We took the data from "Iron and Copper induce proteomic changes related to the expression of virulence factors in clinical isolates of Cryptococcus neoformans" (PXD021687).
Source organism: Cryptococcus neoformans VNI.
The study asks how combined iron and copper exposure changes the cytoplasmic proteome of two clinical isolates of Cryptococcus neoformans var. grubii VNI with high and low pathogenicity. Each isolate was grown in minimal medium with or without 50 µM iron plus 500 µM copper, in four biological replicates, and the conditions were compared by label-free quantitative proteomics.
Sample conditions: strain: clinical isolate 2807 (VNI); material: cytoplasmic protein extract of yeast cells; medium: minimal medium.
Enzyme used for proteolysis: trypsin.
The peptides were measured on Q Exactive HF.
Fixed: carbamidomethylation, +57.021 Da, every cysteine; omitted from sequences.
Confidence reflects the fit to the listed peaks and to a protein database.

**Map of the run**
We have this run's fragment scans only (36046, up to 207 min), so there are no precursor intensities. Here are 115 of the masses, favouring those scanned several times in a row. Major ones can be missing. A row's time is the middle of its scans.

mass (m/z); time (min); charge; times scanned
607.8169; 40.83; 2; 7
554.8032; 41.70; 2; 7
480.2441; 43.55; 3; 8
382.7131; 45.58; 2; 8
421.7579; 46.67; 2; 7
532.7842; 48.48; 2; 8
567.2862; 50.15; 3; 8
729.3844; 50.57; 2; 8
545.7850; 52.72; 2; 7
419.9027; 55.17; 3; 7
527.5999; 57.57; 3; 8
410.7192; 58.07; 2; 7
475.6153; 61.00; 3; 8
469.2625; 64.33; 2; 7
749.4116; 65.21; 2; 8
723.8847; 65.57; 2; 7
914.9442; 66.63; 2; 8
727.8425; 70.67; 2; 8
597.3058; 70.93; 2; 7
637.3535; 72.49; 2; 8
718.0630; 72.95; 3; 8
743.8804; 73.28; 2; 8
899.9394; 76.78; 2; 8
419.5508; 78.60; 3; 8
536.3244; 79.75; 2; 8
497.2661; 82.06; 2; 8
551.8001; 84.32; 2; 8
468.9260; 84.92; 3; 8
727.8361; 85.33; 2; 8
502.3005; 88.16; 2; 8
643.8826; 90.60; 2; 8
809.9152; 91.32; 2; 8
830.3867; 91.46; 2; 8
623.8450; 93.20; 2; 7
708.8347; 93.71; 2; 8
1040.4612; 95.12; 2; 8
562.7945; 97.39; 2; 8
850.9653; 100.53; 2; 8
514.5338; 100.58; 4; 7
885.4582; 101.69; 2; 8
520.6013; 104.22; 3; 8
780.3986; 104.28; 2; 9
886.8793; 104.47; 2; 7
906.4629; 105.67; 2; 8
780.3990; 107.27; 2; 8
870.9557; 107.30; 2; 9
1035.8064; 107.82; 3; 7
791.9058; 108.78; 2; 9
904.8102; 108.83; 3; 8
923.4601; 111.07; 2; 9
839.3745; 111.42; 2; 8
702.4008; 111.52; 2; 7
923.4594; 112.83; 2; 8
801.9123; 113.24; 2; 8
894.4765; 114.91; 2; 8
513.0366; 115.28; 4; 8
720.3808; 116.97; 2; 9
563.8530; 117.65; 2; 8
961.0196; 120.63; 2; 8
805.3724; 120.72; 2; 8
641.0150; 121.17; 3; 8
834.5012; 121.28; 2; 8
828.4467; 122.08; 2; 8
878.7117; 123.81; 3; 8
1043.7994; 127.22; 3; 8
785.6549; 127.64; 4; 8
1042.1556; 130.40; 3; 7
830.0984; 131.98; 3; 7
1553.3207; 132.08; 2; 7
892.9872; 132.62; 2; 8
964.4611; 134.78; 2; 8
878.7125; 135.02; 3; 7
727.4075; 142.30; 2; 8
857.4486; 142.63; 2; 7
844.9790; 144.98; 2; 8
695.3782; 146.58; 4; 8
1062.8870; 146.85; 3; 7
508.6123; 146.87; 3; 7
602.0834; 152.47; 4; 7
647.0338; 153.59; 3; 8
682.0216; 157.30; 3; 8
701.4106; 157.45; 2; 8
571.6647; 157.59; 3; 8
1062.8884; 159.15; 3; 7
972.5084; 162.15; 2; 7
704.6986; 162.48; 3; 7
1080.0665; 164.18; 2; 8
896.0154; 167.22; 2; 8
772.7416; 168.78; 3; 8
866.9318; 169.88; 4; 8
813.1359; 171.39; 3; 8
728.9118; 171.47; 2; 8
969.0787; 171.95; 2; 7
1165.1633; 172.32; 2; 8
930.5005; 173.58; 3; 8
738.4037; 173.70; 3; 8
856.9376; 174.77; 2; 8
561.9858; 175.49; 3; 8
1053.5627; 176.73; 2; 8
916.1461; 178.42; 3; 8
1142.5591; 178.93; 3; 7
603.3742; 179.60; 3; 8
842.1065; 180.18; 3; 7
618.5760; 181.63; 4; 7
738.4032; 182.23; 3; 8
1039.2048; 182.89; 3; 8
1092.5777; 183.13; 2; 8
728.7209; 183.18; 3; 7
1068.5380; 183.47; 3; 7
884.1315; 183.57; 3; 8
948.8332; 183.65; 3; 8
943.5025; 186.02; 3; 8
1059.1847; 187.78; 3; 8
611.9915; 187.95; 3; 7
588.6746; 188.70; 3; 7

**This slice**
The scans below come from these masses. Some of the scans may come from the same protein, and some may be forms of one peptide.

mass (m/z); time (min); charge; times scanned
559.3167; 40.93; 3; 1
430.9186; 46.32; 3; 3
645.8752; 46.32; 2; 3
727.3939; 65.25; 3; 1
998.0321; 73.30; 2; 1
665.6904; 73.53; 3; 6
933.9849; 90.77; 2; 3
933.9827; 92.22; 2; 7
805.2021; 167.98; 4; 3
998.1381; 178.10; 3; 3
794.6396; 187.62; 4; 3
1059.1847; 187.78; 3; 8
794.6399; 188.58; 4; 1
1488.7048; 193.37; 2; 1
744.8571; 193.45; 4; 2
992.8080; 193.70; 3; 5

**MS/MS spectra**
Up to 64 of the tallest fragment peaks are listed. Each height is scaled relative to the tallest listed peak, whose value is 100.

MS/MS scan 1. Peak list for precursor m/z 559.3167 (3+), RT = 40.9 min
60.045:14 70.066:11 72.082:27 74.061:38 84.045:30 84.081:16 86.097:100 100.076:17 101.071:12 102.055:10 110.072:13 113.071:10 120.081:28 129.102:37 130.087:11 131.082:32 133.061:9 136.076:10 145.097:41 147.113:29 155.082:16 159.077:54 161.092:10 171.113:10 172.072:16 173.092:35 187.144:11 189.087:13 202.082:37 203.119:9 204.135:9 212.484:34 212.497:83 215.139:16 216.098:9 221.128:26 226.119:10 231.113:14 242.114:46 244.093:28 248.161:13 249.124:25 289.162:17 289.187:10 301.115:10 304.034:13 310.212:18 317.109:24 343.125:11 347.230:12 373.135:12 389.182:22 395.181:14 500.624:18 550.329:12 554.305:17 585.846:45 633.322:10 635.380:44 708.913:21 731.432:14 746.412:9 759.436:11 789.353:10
Peptide candidates:
1. ASTFVASVVGKPKDAAK (strong)
Peak labels:
147.113 y1+
74.061 y1++
289.187 y3+
145.097 y3++
550.329 y11++
585.846 y12++
635.380 y13++
708.913 y14++
759.436 y15++
159.077 b2+
129.102 y1-H2O+
130.087 y1-NH3+
242.114 b3-H2O+
389.182 b4-H2O+
131.082 a2+
60.045 imm S
70.066 imm P
72.082 imm V
84.081 imm K-NH3
120.081 imm F

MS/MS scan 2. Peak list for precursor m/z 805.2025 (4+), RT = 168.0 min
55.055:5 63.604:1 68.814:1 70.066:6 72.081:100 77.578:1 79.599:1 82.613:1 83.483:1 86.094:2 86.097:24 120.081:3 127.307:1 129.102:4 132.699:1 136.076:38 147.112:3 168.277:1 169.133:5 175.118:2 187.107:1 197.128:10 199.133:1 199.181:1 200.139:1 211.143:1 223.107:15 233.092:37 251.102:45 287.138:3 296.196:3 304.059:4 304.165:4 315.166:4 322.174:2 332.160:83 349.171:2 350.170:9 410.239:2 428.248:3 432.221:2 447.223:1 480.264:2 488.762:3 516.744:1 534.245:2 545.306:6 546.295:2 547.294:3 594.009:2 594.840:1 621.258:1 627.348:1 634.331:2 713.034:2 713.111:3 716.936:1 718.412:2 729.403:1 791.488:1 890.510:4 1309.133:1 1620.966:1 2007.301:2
Peptide candidates:
1. YSVPVVGGHSGATILPLLSQAKPAIAEVLSDK (weak)
Peak labels:
147.112 y1+
349.171 y3+
890.510 y17++
594.009 y17+++
251.102 b2+
350.170 b3+
447.223 b4+
546.295 b5+
129.102 y1-H2O+
233.092 b2-H2O+
332.160 b3-H2O+
627.348 b6-H2O+
223.107 a2+
322.174 a3+
169.133 internal-VP-CO
187.107 internal-SV
197.128 internal-VP
200.139 internal-AK
211.143 internal-LP
296.196 internal-VPV
410.239 internal-PVVGG
547.294 internal-PVVGGH
70.066 imm P
72.081 imm V
86.097 imm L/I
136.076 imm Y

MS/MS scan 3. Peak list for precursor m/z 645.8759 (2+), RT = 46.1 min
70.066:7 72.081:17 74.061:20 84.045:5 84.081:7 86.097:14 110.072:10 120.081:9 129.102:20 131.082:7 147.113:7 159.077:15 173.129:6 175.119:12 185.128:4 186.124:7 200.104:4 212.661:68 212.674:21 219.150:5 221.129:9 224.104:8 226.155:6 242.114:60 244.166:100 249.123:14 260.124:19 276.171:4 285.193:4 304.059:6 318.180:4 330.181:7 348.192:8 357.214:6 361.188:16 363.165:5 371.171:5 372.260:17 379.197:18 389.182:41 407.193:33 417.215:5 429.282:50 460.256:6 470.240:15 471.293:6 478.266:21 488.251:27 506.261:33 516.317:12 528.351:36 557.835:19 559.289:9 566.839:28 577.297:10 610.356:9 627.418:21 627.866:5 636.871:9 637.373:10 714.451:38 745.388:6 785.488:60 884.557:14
Relative to scan 1, this peptide measures about 385.19 Da lighter. Shared peaks include that scan's b2+ and y1+. Moved by the same mass, divided by the ion's charge: that scan's y14++ to 516.317 (y10++ here), y15++ to 566.839 (y11++ here).
Peptide candidates:
1. ASTFVASVVGKPK (very strong)
Peak labels:
147.113 y1+
244.166 y2+
372.260 y3+
429.282 y4+
528.351 y5+
627.418 y6+
714.451 y7+
785.488 y8+
884.557 y9+
516.317 y10++
566.839 y11++
610.356 y12++
159.077 b2+
260.124 b3+
407.193 b4+
506.261 b5+
577.297 b6+
129.102 y1-H2O+
226.155 y2-H2O+
557.835 y11-H2O++
242.114 b3-H2O+
389.182 b4-H2O+
488.251 b5-H2O+
559.289 b6-H2O+
745.388 b8-H2O+
131.082 a2+
379.197 a4+
478.266 a5+
636.871 prec-H2O++
186.124 internal-GK
221.129 internal-TF-CO
249.123 internal-TF
285.193 internal-VGK
318.180 internal-FVA
330.181 internal-TFV-H2O
348.192 internal-TFV
357.214 internal-VASV
70.066 imm P
72.081 imm V
74.061 imm T
84.081 imm K-NH3
120.081 imm F
637.373 prec-H2O++ isotope

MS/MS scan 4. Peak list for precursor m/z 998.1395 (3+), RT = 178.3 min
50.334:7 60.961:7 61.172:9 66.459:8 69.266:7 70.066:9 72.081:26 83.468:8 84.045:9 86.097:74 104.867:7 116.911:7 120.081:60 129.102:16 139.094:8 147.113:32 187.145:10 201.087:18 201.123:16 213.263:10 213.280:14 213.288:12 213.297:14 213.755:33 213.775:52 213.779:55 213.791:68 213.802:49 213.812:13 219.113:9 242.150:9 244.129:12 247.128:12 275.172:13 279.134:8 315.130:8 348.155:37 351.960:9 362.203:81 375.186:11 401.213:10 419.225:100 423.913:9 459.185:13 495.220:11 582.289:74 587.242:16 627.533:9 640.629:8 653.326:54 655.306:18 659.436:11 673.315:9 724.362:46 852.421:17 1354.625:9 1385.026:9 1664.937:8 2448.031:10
Peptide candidates:
1. DGAGSATLSM[Oxidation]AQAGAEFAEFVLQAAYGSQK (strong)
Peak labels:
147.113 y1+
275.172 y2+
362.203 y3+
419.225 y4+
582.289 y5+
653.326 y6+
724.362 y7+
852.421 y8+
459.185 b6+
673.315 b8+
129.102 y1-H2O+
401.213 y4-H2O+
655.306 b8-H2O+
201.087 internal-AE
201.123 internal-LS
219.113 internal-FA
242.150 internal-LQ
348.155 internal-AEF
72.081 imm V
84.045 imm E-H2O
86.097 imm L/I
120.081 imm F

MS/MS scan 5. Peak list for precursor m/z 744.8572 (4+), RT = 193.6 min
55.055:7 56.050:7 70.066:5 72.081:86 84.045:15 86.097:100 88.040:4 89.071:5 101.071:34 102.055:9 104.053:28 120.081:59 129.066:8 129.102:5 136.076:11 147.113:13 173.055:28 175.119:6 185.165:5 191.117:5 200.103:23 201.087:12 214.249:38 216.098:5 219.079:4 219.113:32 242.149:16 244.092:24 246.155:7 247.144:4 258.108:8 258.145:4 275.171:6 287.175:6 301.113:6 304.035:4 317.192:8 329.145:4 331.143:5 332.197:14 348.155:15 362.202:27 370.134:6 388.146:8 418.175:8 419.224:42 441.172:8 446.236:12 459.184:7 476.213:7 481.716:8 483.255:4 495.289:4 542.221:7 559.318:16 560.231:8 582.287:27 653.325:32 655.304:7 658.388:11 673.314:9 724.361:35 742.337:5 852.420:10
Against scan 4, the neutral mass is about 16.00 Da lighter. The peaks in common include that scan's y1+, y2+, y3+, y4+, y5+, y6+, y7+ and y8+.
Peptide candidates:
1. DGAGSATLSMAQAGAEFAEFVLQAAYGSQK (very strong)
Peak labels:
147.113 y1+
275.171 y2+
362.202 y3+
419.224 y4+
582.287 y5+
653.325 y6+
724.361 y7+
852.420 y8+
483.255 y9++
173.055 b2+
244.092 b3+
301.113 b4+
388.146 b5+
459.184 b6+
560.231 b7+
673.314 b8+
129.102 y1-H2O+
258.145 y2-NH3+
370.134 b5-H2O+
441.172 b6-H2O+
542.221 b7-H2O+
655.304 b8-H2O+
742.337 b9-H2O+
88.040 a1+
216.098 a3+
129.066 internal-GA
200.103 internal-AQ
201.087 internal-AE
219.079 internal-SM
242.149 internal-LQ
247.144 internal-FV
258.108 internal-GAE
329.145 internal-AGAE
331.143 internal-MAQ
348.155 internal-AEF
418.175 internal-SMAQ
72.081 imm V
84.045 imm E-H2O
86.097 imm L/I
101.071 imm Q
102.055 imm E
104.053 imm M
120.081 imm F
136.076 imm Y
Likely co-fragmented peptide: FAIPAINVTSSSVVNAVLEAAR, 3+, precursor 743.75. Ions: y1+ 175.119, b2+ 219.113, y2+ 246.155, y3+ 317.192, b3+ 332.197, y4+ 446.236, y5+ 559.318, y6+ 658.388

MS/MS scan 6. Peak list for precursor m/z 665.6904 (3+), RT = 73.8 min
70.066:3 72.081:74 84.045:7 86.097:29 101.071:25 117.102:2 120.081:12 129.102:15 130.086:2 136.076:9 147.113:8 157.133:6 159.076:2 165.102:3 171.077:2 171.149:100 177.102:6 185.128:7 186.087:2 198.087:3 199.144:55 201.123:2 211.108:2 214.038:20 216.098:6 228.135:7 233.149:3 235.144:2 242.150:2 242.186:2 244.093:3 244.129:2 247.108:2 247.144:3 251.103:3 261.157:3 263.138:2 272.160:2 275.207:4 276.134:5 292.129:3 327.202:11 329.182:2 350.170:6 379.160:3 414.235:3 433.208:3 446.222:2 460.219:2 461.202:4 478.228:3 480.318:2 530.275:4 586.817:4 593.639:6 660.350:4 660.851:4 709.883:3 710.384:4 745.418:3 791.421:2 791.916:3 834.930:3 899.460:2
Peptide candidates:
1. VVQSYVFLGADAGGNEIKK (very strong)
Peak labels:
147.113 y1+
275.207 y2+
745.418 y7+
530.275 y11++
586.817 y12++
660.350 y13++
709.883 y14++
791.421 y15++
834.930 y16++
199.144 b2+
327.202 b3+
414.235 b4+
129.102 y1-H2O+
130.086 y1-NH3+
171.149 a2+
186.087 internal-AGG
198.087 internal-QS-H2O
216.098 internal-QS
228.135 internal-VQ
235.144 internal-YV-CO
242.150 internal-LGA
242.186 internal-IK
244.093 internal-NE
247.144 internal-VF
251.103 internal-SY
261.157 internal-FL
263.138 internal-YV
350.170 internal-SYV
379.160 internal-QSY
478.228 internal-VQSY
72.081 imm V
84.045 imm E-H2O
86.097 imm L/I
101.071 imm Q
120.081 imm F
136.076 imm Y
660.851 y13++ isotope
710.384 y14++ isotope
791.916 y15++ isotope

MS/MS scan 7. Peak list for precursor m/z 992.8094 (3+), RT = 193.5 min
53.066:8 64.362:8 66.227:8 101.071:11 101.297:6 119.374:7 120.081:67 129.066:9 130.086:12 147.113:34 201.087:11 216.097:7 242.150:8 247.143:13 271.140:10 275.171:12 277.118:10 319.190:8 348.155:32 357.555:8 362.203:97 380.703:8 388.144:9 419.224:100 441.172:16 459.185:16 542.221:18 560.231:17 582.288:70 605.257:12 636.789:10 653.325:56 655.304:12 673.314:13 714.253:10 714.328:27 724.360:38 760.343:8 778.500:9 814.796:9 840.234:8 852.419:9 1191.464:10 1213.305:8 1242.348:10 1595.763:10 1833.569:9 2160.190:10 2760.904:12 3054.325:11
Same neutral mass as scan 5, in a different charge state and at about the same time. The peaks in common include that scan's y1+, y2+, y3+, y4+, y5+, y6+, y7+ and y8+.
Peptide candidates:
1. DGAGSATLSMAQAGAEFAEFVLQAAYGSQK (strong)
Peak labels:
147.113 y1+
275.171 y2+
362.203 y3+
419.224 y4+
582.288 y5+
653.325 y6+
724.360 y7+
852.419 y8+
388.144 b5+
459.185 b6+
560.231 b7+
673.314 b8+
760.343 b9+
130.086 y1-NH3+
441.172 b6-H2O+
542.221 b7-H2O+
655.304 b8-H2O+
216.097 a3+
129.066 internal-GA
201.087 internal-AE
242.150 internal-LQ
247.143 internal-FV
271.140 internal-AQA
277.118 internal-EF
348.155 internal-AEF
101.071 imm Q
120.081 imm F

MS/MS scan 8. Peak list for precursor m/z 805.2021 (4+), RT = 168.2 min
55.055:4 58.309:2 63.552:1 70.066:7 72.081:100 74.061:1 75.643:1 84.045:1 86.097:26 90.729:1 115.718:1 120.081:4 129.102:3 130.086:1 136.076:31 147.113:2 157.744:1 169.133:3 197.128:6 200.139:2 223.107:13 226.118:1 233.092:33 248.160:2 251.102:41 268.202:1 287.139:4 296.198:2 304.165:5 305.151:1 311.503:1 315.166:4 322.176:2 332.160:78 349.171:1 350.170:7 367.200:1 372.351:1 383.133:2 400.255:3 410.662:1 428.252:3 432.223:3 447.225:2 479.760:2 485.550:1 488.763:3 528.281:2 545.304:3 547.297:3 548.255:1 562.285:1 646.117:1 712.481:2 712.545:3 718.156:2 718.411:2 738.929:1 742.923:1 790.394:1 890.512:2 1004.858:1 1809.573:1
Peptide candidates:
1. YSVPVVGGHSGATILPLLSQAKPAIAEVLSDK (weak)
Peak labels:
147.113 y1+
74.061 y1++
349.171 y3+
890.512 y17++
251.102 b2+
350.170 b3+
447.225 b4+
129.102 y1-H2O+
130.086 y1-NH3+
233.092 b2-H2O+
332.160 b3-H2O+
528.281 b5-H2O+
223.107 a2+
322.176 a3+
169.133 internal-VP-CO
197.128 internal-VP
200.139 internal-AK
296.198 internal-VPV
547.297 internal-PVVGGH
70.066 imm P
72.081 imm V
84.045 imm E-H2O
86.097 imm L/I
136.076 imm Y

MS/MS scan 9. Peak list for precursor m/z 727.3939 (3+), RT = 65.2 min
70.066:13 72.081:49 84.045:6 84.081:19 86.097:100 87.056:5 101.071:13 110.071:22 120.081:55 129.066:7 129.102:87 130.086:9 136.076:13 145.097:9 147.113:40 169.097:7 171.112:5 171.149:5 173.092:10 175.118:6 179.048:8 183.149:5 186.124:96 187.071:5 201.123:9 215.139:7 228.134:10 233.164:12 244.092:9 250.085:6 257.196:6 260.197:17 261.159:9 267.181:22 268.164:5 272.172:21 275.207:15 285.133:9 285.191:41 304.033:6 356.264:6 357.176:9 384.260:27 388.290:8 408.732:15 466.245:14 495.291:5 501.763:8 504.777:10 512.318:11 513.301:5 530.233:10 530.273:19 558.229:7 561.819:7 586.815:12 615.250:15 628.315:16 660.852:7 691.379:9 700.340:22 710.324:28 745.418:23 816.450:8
Relative to scan 6, the neutral mass is about 185.11 Da heavier. The peaks in common include scan 6's y1+, y2+, y7+, y11++ and y12++. Moved by the same mass: that scan's b2+ to 384.260 (b4+ here), b3+ to 512.318 (b5+ here).
Peptide candidates:
1. GKVVQSYVFLGADAGGNEIKK (very strong)
Peak labels:
147.113 y1+
275.207 y2+
388.290 y3+
745.418 y7+
816.450 y8+
408.732 y8++
466.245 y9++
501.763 y10++
530.273 y11++
586.815 y12++
186.124 b2+
285.191 b3+
384.260 b4+
512.318 b5+
504.777 b9++
129.102 y1-H2O+
130.086 y1-NH3+
169.097 b2-NH3+
267.181 b3-H2O+
268.164 b3-NH3+
495.291 b5-NH3+
257.196 a3+
356.264 a4+
129.066 internal-GA
171.112 internal-LG
187.071 internal-AD
228.134 internal-VQ
233.164 internal-FL-CO
244.092 internal-NE
261.159 internal-FL
357.176 internal-NEI
72.081 imm V
84.045 imm E-H2O
84.081 imm K-NH3
86.097 imm L/I
87.056 imm N
101.071 imm Q
120.081 imm F
136.076 imm Y

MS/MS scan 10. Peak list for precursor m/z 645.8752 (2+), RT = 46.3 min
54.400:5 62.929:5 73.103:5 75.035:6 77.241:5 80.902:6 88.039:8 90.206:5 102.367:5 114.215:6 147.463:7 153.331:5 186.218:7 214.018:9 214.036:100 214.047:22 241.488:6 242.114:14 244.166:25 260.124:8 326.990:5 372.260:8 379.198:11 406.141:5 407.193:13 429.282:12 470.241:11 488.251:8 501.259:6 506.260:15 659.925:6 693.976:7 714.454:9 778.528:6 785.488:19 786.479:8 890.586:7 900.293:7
The same precursor as scan 3 and at about the same time. The peaks in common include that scan's b3+, b4+, b5+, y2+, y3+, y4+, y7+ and y8+.
Peptide candidates:
1. ASTFVASVVGKPK (very strong)
Peak labels:
244.166 y2+
372.260 y3+
429.282 y4+
714.454 y7+
785.488 y8+
260.124 b3+
407.193 b4+
506.260 b5+
242.114 b3-H2O+
488.251 b5-H2O+
379.198 a4+

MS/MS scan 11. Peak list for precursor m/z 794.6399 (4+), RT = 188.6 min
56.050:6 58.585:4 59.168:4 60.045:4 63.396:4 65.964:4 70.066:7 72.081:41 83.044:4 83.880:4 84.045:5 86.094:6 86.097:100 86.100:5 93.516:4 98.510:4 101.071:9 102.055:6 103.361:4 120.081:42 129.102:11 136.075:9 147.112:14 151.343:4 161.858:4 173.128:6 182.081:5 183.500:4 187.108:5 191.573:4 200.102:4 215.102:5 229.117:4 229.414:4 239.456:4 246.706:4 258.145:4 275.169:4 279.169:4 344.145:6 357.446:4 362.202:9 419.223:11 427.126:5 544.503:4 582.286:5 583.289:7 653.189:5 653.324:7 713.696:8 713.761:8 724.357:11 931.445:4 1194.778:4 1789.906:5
Against scan 7, the neutral mass is about 199.12 Da heavier. Recurring here: that scan's y1+, y2+, y3+, y4+, y5+, y6+ and y7+.
Peptide candidates:
1. AKDGAGSATLSMAQAGAEFAEFVLQAAYGSQK (weak)
Peak labels:
147.112 y1+
275.169 y2+
362.202 y3+
419.223 y4+
582.286 y5+
653.324 y6+
724.357 y7+
129.102 y1-H2O+
258.145 y2-NH3+
200.102 internal-AQ
60.045 imm S
72.081 imm V
84.045 imm E-H2O
86.097 imm L/I
101.071 imm Q
102.055 imm E
120.081 imm F
136.075 imm Y

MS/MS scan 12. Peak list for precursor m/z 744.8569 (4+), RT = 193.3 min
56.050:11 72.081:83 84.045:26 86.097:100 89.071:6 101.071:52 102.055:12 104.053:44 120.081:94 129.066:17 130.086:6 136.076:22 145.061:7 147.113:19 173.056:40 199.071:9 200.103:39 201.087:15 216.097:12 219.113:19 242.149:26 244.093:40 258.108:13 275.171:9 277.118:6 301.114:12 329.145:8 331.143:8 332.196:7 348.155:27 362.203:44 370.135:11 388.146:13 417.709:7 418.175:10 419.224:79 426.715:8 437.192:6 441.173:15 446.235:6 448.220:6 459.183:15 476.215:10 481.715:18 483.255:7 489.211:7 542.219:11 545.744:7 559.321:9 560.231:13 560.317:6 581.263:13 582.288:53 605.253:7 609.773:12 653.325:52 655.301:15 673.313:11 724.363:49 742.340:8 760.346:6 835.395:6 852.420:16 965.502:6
The same precursor as scan 5 and at about the same time. The peaks in common include scan 5's y2+, y3+, y4+, y5+, y6+, y7+, y8+ and y9++.
Peptide candidates:
1. DGAGSATLSMAQAGAEFAEFVLQAAYGSQK (very strong)
Peak labels:
147.113 y1+
275.171 y2+
362.203 y3+
419.224 y4+
582.288 y5+
653.325 y6+
724.363 y7+
852.420 y8+
426.715 y8++
965.502 y9+
483.255 y9++
173.056 b2+
244.093 b3+
301.114 b4+
388.146 b5+
459.183 b6+
560.231 b7+
673.313 b8+
760.346 b9+
130.086 y1-NH3+
835.395 y8-NH3+
417.709 y8-H2O++
370.135 b5-H2O+
441.173 b6-H2O+
542.219 b7-H2O+
655.301 b8-H2O+
742.340 b9-H2O+
145.061 a2+
216.097 a3+
129.066 internal-GA
200.103 internal-AQ
201.087 internal-AE
219.113 internal-FA
242.149 internal-LQ
258.108 internal-GAE
277.118 internal-EF
329.145 internal-AGAE
331.143 internal-MAQ
348.155 internal-AEF
418.175 internal-SMAQ
72.081 imm V
84.045 imm E-H2O
86.097 imm L/I
101.071 imm Q
102.055 imm E
104.053 imm M
120.081 imm F
136.076 imm Y

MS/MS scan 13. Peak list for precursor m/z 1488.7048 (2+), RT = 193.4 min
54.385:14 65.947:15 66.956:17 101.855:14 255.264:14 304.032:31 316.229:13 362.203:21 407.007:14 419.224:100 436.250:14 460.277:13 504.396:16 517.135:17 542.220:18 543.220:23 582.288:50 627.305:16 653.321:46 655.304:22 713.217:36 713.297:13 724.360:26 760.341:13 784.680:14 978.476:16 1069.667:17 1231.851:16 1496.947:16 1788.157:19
Same neutral mass as scan 12, at another charge and at about the same time. Recurring here: scan 12's b9+, y3+, y4+, y5+, y6+ and y7+.
Peptide candidates:
1. DGAGSATLSMAQAGAEFAEFVLQAAYGSQK (weak)
Peak labels:
362.203 y3+
419.224 y4+
582.288 y5+
653.321 y6+
724.360 y7+
760.341 b9+
542.220 b7-H2O+
655.304 b8-H2O+

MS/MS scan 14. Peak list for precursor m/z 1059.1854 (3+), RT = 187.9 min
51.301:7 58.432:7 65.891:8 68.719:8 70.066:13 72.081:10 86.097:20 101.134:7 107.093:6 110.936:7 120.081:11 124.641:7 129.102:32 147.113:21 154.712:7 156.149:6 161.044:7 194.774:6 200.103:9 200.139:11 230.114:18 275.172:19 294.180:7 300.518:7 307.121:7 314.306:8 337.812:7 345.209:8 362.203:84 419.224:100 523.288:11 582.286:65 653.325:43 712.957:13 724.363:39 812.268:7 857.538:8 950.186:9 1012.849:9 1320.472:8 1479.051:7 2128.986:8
Against scan 7, the neutral mass is about 199.13 Da heavier. Recurring here: scan 7's y1+, y2+, y3+, y4+, y5+, y6+ and y7+.
Peptide candidates:
1. AKDGAGSATLSMAQAGAEFAEFVLQAAYGSQK (strong)
Peak labels:
147.113 y1+
275.172 y2+
362.203 y3+
419.224 y4+
582.286 y5+
653.325 y6+
724.363 y7+
200.139 b2+
129.102 y1-H2O+
200.103 internal-AQ
72.081 imm V
86.097 imm L/I
120.081 imm F

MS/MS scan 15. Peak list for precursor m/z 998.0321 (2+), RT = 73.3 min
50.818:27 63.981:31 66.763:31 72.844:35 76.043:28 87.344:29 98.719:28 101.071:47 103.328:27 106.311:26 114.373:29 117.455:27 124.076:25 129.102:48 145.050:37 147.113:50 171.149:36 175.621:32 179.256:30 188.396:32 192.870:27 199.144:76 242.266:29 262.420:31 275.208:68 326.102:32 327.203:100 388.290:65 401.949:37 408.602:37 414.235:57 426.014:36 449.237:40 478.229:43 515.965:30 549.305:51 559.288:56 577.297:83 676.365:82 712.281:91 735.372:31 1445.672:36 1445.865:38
Same neutral mass as scan 6, at another charge. Recurring here: that scan's b2+, b3+, b4+, y1+ and y2+.
Peptide candidates:
1. VVQSYVFLGADAGGNEIKK (strong)
Peak labels:
147.113 y1+
275.208 y2+
388.290 y3+
199.144 b2+
327.203 b3+
414.235 b4+
577.297 b5+
676.365 b6+
129.102 y1-H2O+
559.288 b5-H2O+
171.149 a2+
549.305 a5+
478.229 internal-VQSY
101.071 imm Q

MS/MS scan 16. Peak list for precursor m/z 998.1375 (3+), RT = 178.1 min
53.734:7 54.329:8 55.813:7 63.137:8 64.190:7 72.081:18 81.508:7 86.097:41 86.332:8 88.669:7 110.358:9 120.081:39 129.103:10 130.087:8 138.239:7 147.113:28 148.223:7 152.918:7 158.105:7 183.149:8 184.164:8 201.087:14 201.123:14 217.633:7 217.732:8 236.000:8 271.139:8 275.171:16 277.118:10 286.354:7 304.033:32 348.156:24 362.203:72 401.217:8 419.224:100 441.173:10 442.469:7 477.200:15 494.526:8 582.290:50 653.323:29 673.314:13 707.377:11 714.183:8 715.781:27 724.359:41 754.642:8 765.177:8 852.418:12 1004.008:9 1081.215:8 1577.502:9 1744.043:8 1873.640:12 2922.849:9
Same precursor as scan 4 and at about the same time. The peaks in common include scan 4's y1+, y2+, y3+, y4+, y5+, y6+, y7+ and y8+.
Peptide candidates:
1. DGAGSATLSM[Oxidation]AQAGAEFAEFVLQAAYGSQK (strong)
Peak labels:
147.113 y1+
275.171 y2+
362.203 y3+
419.224 y4+
582.290 y5+
653.323 y6+
724.359 y7+
852.418 y8+
673.314 b8+
129.103 y1-H2O+
130.087 y1-NH3+
401.217 y4-H2O+
441.173 b6-H2O+
201.087 internal-AE
201.123 internal-LS
271.139 internal-AQA
277.118 internal-EF
348.156 internal-LSM[Oxidation]
477.200 internal-EFAE
72.081 imm V
86.097 imm L/I
120.081 imm F

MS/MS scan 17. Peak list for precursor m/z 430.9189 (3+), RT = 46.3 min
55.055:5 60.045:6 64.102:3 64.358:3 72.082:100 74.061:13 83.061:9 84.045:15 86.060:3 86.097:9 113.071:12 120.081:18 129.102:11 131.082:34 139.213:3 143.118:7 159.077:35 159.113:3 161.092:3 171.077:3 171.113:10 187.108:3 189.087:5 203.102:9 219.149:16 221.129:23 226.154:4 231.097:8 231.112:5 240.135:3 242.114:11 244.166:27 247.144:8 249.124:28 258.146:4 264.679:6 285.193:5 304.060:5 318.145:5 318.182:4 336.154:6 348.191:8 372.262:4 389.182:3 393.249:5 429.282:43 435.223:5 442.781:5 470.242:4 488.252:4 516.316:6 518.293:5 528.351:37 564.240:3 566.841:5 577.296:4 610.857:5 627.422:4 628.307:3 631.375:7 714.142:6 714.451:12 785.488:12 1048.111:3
The same neutral mass as scan 10, in a different charge state and at about the same time. Recurring here: scan 10's y2+, y3+, y4+, y7+ and y8+.
Peptide candidates:
1. ASTFVASVVGKPK (very strong)
Peak labels:
74.061 y1++
244.166 y2+
372.262 y3+
429.282 y4+
528.351 y5+
264.679 y5++
627.422 y6+
714.451 y7+
785.488 y8+
393.249 y8++
442.781 y9++
516.316 y10++
566.841 y11++
159.077 b2+
577.296 b6+
129.102 y1-H2O+
226.154 y2-H2O+
242.114 b3-H2O+
389.182 b4-H2O+
488.252 b5-H2O+
131.082 a2+
143.118 internal-VA-CO
159.113 internal-SV-CO
161.092 internal-ST-CO
171.077 internal-ST-H2O
171.113 internal-VA
187.108 internal-SV
189.087 internal-ST
219.149 internal-FV-CO
221.129 internal-TF-CO
231.112 internal-TF-H2O
240.135 internal-VAS-H2O
247.144 internal-FV
249.124 internal-TF
258.146 internal-VAS
285.193 internal-VGK
318.145 internal-STF-H2O
318.182 internal-FVA
336.154 internal-STF
348.191 internal-TFV
435.223 internal-STFV
60.045 imm S
72.082 imm V
120.081 imm F

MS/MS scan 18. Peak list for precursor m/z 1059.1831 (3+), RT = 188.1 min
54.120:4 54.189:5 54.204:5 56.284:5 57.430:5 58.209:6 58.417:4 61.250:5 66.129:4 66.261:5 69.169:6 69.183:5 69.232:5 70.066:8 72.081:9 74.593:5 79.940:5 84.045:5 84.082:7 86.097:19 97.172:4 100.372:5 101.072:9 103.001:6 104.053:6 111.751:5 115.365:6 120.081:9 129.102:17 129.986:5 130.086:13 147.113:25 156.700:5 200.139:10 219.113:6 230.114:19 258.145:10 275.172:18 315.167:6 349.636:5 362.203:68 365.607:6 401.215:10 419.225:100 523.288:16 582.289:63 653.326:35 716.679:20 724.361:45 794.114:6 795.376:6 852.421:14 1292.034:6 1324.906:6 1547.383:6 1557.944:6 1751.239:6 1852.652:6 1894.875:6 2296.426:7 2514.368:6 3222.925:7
The same precursor as scan 14 and at about the same time. Shared peaks include that scan's b2+, y1+, y2+, y3+, y4+, y5+, y6+ and y7+.
Peptide candidates:
1. AKDGAGSATLSMAQAGAEFAEFVLQAAYGSQK (strong)
Peak labels:
147.113 y1+
275.172 y2+
362.203 y3+
419.225 y4+
582.289 y5+
653.326 y6+
724.361 y7+
852.421 y8+
200.139 b2+
315.167 b3+
129.102 y1-H2O+
130.086 y1-NH3+
258.145 y2-NH3+
401.215 y4-H2O+
219.113 internal-FA
72.081 imm V
84.045 imm E-H2O
84.082 imm K-NH3
86.097 imm L/I
101.072 imm Q
104.053 imm M
120.081 imm F

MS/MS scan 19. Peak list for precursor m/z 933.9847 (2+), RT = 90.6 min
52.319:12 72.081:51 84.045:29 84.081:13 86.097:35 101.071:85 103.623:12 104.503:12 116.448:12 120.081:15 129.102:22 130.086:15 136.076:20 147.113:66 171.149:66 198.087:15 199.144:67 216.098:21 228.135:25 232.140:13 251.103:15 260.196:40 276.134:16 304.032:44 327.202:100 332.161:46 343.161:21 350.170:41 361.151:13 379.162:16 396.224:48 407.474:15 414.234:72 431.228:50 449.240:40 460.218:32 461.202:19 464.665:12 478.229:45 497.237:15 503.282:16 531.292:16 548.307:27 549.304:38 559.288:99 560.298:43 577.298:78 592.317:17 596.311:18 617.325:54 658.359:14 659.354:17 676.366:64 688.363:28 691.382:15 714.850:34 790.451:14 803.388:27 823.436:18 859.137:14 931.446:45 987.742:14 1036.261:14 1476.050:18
Against scan 6, this peptide measures about 128.09 Da lighter. Recurring here: that scan's b2+, b3+, b4+ and y1+. Moved by the same mass: scan 6's y7+ to 617.325 (y6+ here).
Peptide candidates:
1. VVQSYVFLGADAGGNEIK (very strong)
Peak labels:
147.113 y1+
260.196 y2+
503.282 y4+
560.298 y5+
617.325 y6+
688.363 y7+
803.388 y8+
931.446 y10+
199.144 b2+
327.202 b3+
414.234 b4+
577.298 b5+
676.366 b6+
823.436 b7+
129.102 y1-H2O+
130.086 y1-NH3+
396.224 b4-H2O+
559.288 b5-H2O+
658.359 b6-H2O+
171.149 a2+
549.304 a5+
198.087 internal-QS-H2O
216.098 internal-QS
228.135 internal-VQ
251.103 internal-SY
332.161 internal-SYV-H2O
350.170 internal-SYV
361.151 internal-QSY-H2O
379.162 internal-QSY
478.229 internal-VQSY
497.237 internal-SYVF
72.081 imm V
84.045 imm E-H2O
84.081 imm K-NH3
86.097 imm L/I
101.071 imm Q
120.081 imm F
136.076 imm Y

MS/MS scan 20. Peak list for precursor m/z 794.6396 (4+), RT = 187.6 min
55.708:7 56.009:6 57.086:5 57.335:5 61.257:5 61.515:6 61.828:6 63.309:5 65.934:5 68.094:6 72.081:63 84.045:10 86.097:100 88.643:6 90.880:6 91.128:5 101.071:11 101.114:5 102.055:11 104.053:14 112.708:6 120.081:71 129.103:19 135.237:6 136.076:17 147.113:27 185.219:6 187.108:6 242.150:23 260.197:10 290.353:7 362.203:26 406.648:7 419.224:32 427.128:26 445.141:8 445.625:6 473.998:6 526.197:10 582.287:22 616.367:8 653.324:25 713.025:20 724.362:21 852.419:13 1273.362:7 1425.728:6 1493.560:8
The same neutral mass as scan 18, in a different charge state and at about the same time. Shared peaks include scan 18's y1+, y3+, y4+, y5+, y6+, y7+ and y8+.
Peptide candidates:
1. AKDGAGSATLSMAQAGAEFAEFVLQAAYGSQK (weak)
Peak labels:
147.113 y1+
362.203 y3+
419.224 y4+
582.287 y5+
653.324 y6+
724.362 y7+
852.419 y8+
129.103 y1-H2O+
242.150 internal-LQ
72.081 imm V
84.045 imm E-H2O
86.097 imm L/I
101.071 imm Q
102.055 imm E
104.053 imm M
120.081 imm F
136.076 imm Y

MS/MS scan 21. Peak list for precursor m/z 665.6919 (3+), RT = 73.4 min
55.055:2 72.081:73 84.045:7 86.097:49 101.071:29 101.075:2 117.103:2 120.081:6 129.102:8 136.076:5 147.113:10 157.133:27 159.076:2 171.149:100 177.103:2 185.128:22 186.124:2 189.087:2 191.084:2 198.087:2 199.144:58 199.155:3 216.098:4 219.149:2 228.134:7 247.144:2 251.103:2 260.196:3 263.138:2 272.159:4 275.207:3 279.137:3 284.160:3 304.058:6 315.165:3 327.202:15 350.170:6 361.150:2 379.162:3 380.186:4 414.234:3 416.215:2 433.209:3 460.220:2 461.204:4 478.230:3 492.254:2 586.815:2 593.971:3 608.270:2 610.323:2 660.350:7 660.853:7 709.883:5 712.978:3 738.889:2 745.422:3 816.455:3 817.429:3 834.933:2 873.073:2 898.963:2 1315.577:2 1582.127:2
The same neutral mass as scan 15, in a different charge state and at about the same time. Recurring here: that scan's b2+, b3+, b4+, y1+ and y2+.
Peptide candidates:
1. VVQSYVFLGADAGGNEIKK (very strong)
Peak labels:
147.113 y1+
275.207 y2+
745.422 y7+
816.455 y8+
586.815 y12++
660.350 y13++
709.883 y14++
834.933 y16++
898.963 y17++
199.144 b2+
327.202 b3+
414.234 b4+
129.102 y1-H2O+
171.149 a2+
198.087 internal-QS-H2O
216.098 internal-QS
219.149 internal-VF-CO
228.134 internal-VQ
247.144 internal-VF
251.103 internal-SY
263.138 internal-YV
315.165 internal-VQS
350.170 internal-SYV
361.150 internal-QSY-H2O
379.162 internal-QSY
478.230 internal-VQSY
72.081 imm V
84.045 imm E-H2O
86.097 imm L/I
101.071 imm Q
120.081 imm F
136.076 imm Y
660.853 y13++ isotope

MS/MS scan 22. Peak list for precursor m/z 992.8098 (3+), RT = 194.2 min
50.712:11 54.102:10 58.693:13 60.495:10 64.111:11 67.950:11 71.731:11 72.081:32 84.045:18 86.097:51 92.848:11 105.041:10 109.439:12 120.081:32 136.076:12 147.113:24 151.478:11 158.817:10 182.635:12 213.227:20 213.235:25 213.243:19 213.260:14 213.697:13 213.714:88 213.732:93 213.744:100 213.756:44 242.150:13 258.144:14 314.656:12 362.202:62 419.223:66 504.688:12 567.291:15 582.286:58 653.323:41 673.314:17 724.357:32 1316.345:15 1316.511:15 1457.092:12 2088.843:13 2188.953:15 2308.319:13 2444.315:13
Same precursor as scan 7. The peaks in common include that scan's b8+, y1+, y3+, y4+, y5+, y6+ and y7+.
Peptide candidates:
1. DGAGSATLSMAQAGAEFAEFVLQAAYGSQK (weak)
Peak labels:
147.113 y1+
362.202 y3+
419.223 y4+
582.286 y5+
653.323 y6+
724.357 y7+
673.314 b8+
258.144 y2-NH3+
72.081 imm V
84.045 imm E-H2O
86.097 imm L/I
120.081 imm F
136.076 imm Y

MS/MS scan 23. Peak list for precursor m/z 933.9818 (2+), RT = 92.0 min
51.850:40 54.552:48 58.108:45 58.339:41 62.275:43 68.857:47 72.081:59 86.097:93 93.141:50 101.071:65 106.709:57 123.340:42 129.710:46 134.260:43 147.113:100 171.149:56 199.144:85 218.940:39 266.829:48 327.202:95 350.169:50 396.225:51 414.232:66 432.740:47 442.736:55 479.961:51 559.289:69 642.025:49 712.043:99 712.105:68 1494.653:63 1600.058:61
The same precursor as scan 19. Shared peaks include that scan's b2+, b3+, b4+ and y1+.
Peptide candidates:
1. VVQSYVFLGADAGGNEIK (weak)
Peak labels:
147.113 y1+
199.144 b2+
327.202 b3+
414.232 b4+
396.225 b4-H2O+
559.289 b5-H2O+
171.149 a2+
350.169 internal-SYV
72.081 imm V
86.097 imm L/I
101.071 imm Q

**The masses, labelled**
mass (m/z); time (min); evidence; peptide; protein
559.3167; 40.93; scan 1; ASTFVASVVGKPKDAAK; malate dehydrogenase (J9VPV1)
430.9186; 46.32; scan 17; ASTFVASVVGKPK; malate dehydrogenase (J9VPV1)
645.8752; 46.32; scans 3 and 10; ASTFVASVVGKPK; malate dehydrogenase (J9VPV1)
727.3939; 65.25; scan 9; GKVVQSYVFLGADAGGNEIKK; malate dehydrogenase (J9VPV1)
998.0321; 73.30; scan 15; VVQSYVFLGADAGGNEIKK; malate dehydrogenase (J9VPV1)
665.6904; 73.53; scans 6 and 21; VVQSYVFLGADAGGNEIKK; malate dehydrogenase (J9VPV1)
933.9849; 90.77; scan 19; VVQSYVFLGADAGGNEIK; malate dehydrogenase (J9VPV1)
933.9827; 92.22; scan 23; VVQSYVFLGADAGGNEIK (uncertain); malate dehydrogenase (J9VPV1), if the peptide is right
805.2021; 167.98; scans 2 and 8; YSVPVVGGHSGATILPLLSQAKPAIAEVLSDK (uncertain); malate dehydrogenase (J9VPV1), if the peptide is right
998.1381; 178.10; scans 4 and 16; DGAGSATLSM[Oxidation]AQAGAEFAEFVLQAAYGSQK; malate dehydrogenase (J9VPV1)
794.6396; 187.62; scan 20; AKDGAGSATLSMAQAGAEFAEFVLQAAYGSQK (uncertain); malate dehydrogenase (J9VPV1), if the peptide is right
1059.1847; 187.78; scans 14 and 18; AKDGAGSATLSMAQAGAEFAEFVLQAAYGSQK; malate dehydrogenase (J9VPV1)
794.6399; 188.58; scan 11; AKDGAGSATLSMAQAGAEFAEFVLQAAYGSQK (uncertain); malate dehydrogenase (J9VPV1), if the peptide is right
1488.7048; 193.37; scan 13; DGAGSATLSMAQAGAEFAEFVLQAAYGSQK (uncertain); malate dehydrogenase (J9VPV1), if the peptide is right
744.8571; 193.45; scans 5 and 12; DGAGSATLSMAQAGAEFAEFVLQAAYGSQK; malate dehydrogenase (J9VPV1)
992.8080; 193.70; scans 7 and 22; DGAGSATLSMAQAGAEFAEFVLQAAYGSQK; malate dehydrogenase (J9VPV1)

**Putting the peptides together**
- Scans 1, 3, 4, 5, 6, 7, 9, 10, 12, 14, 15, 16, 17, 18, 19 and 21: 7 peptides of malate dehydrogenase (CNAG_03266, J9VPV1). These scans cover residues 155-171 and 223-275 of its 336 residues. Scans 2, 8, 11, 13, 20, 22 and 23 may belong here too.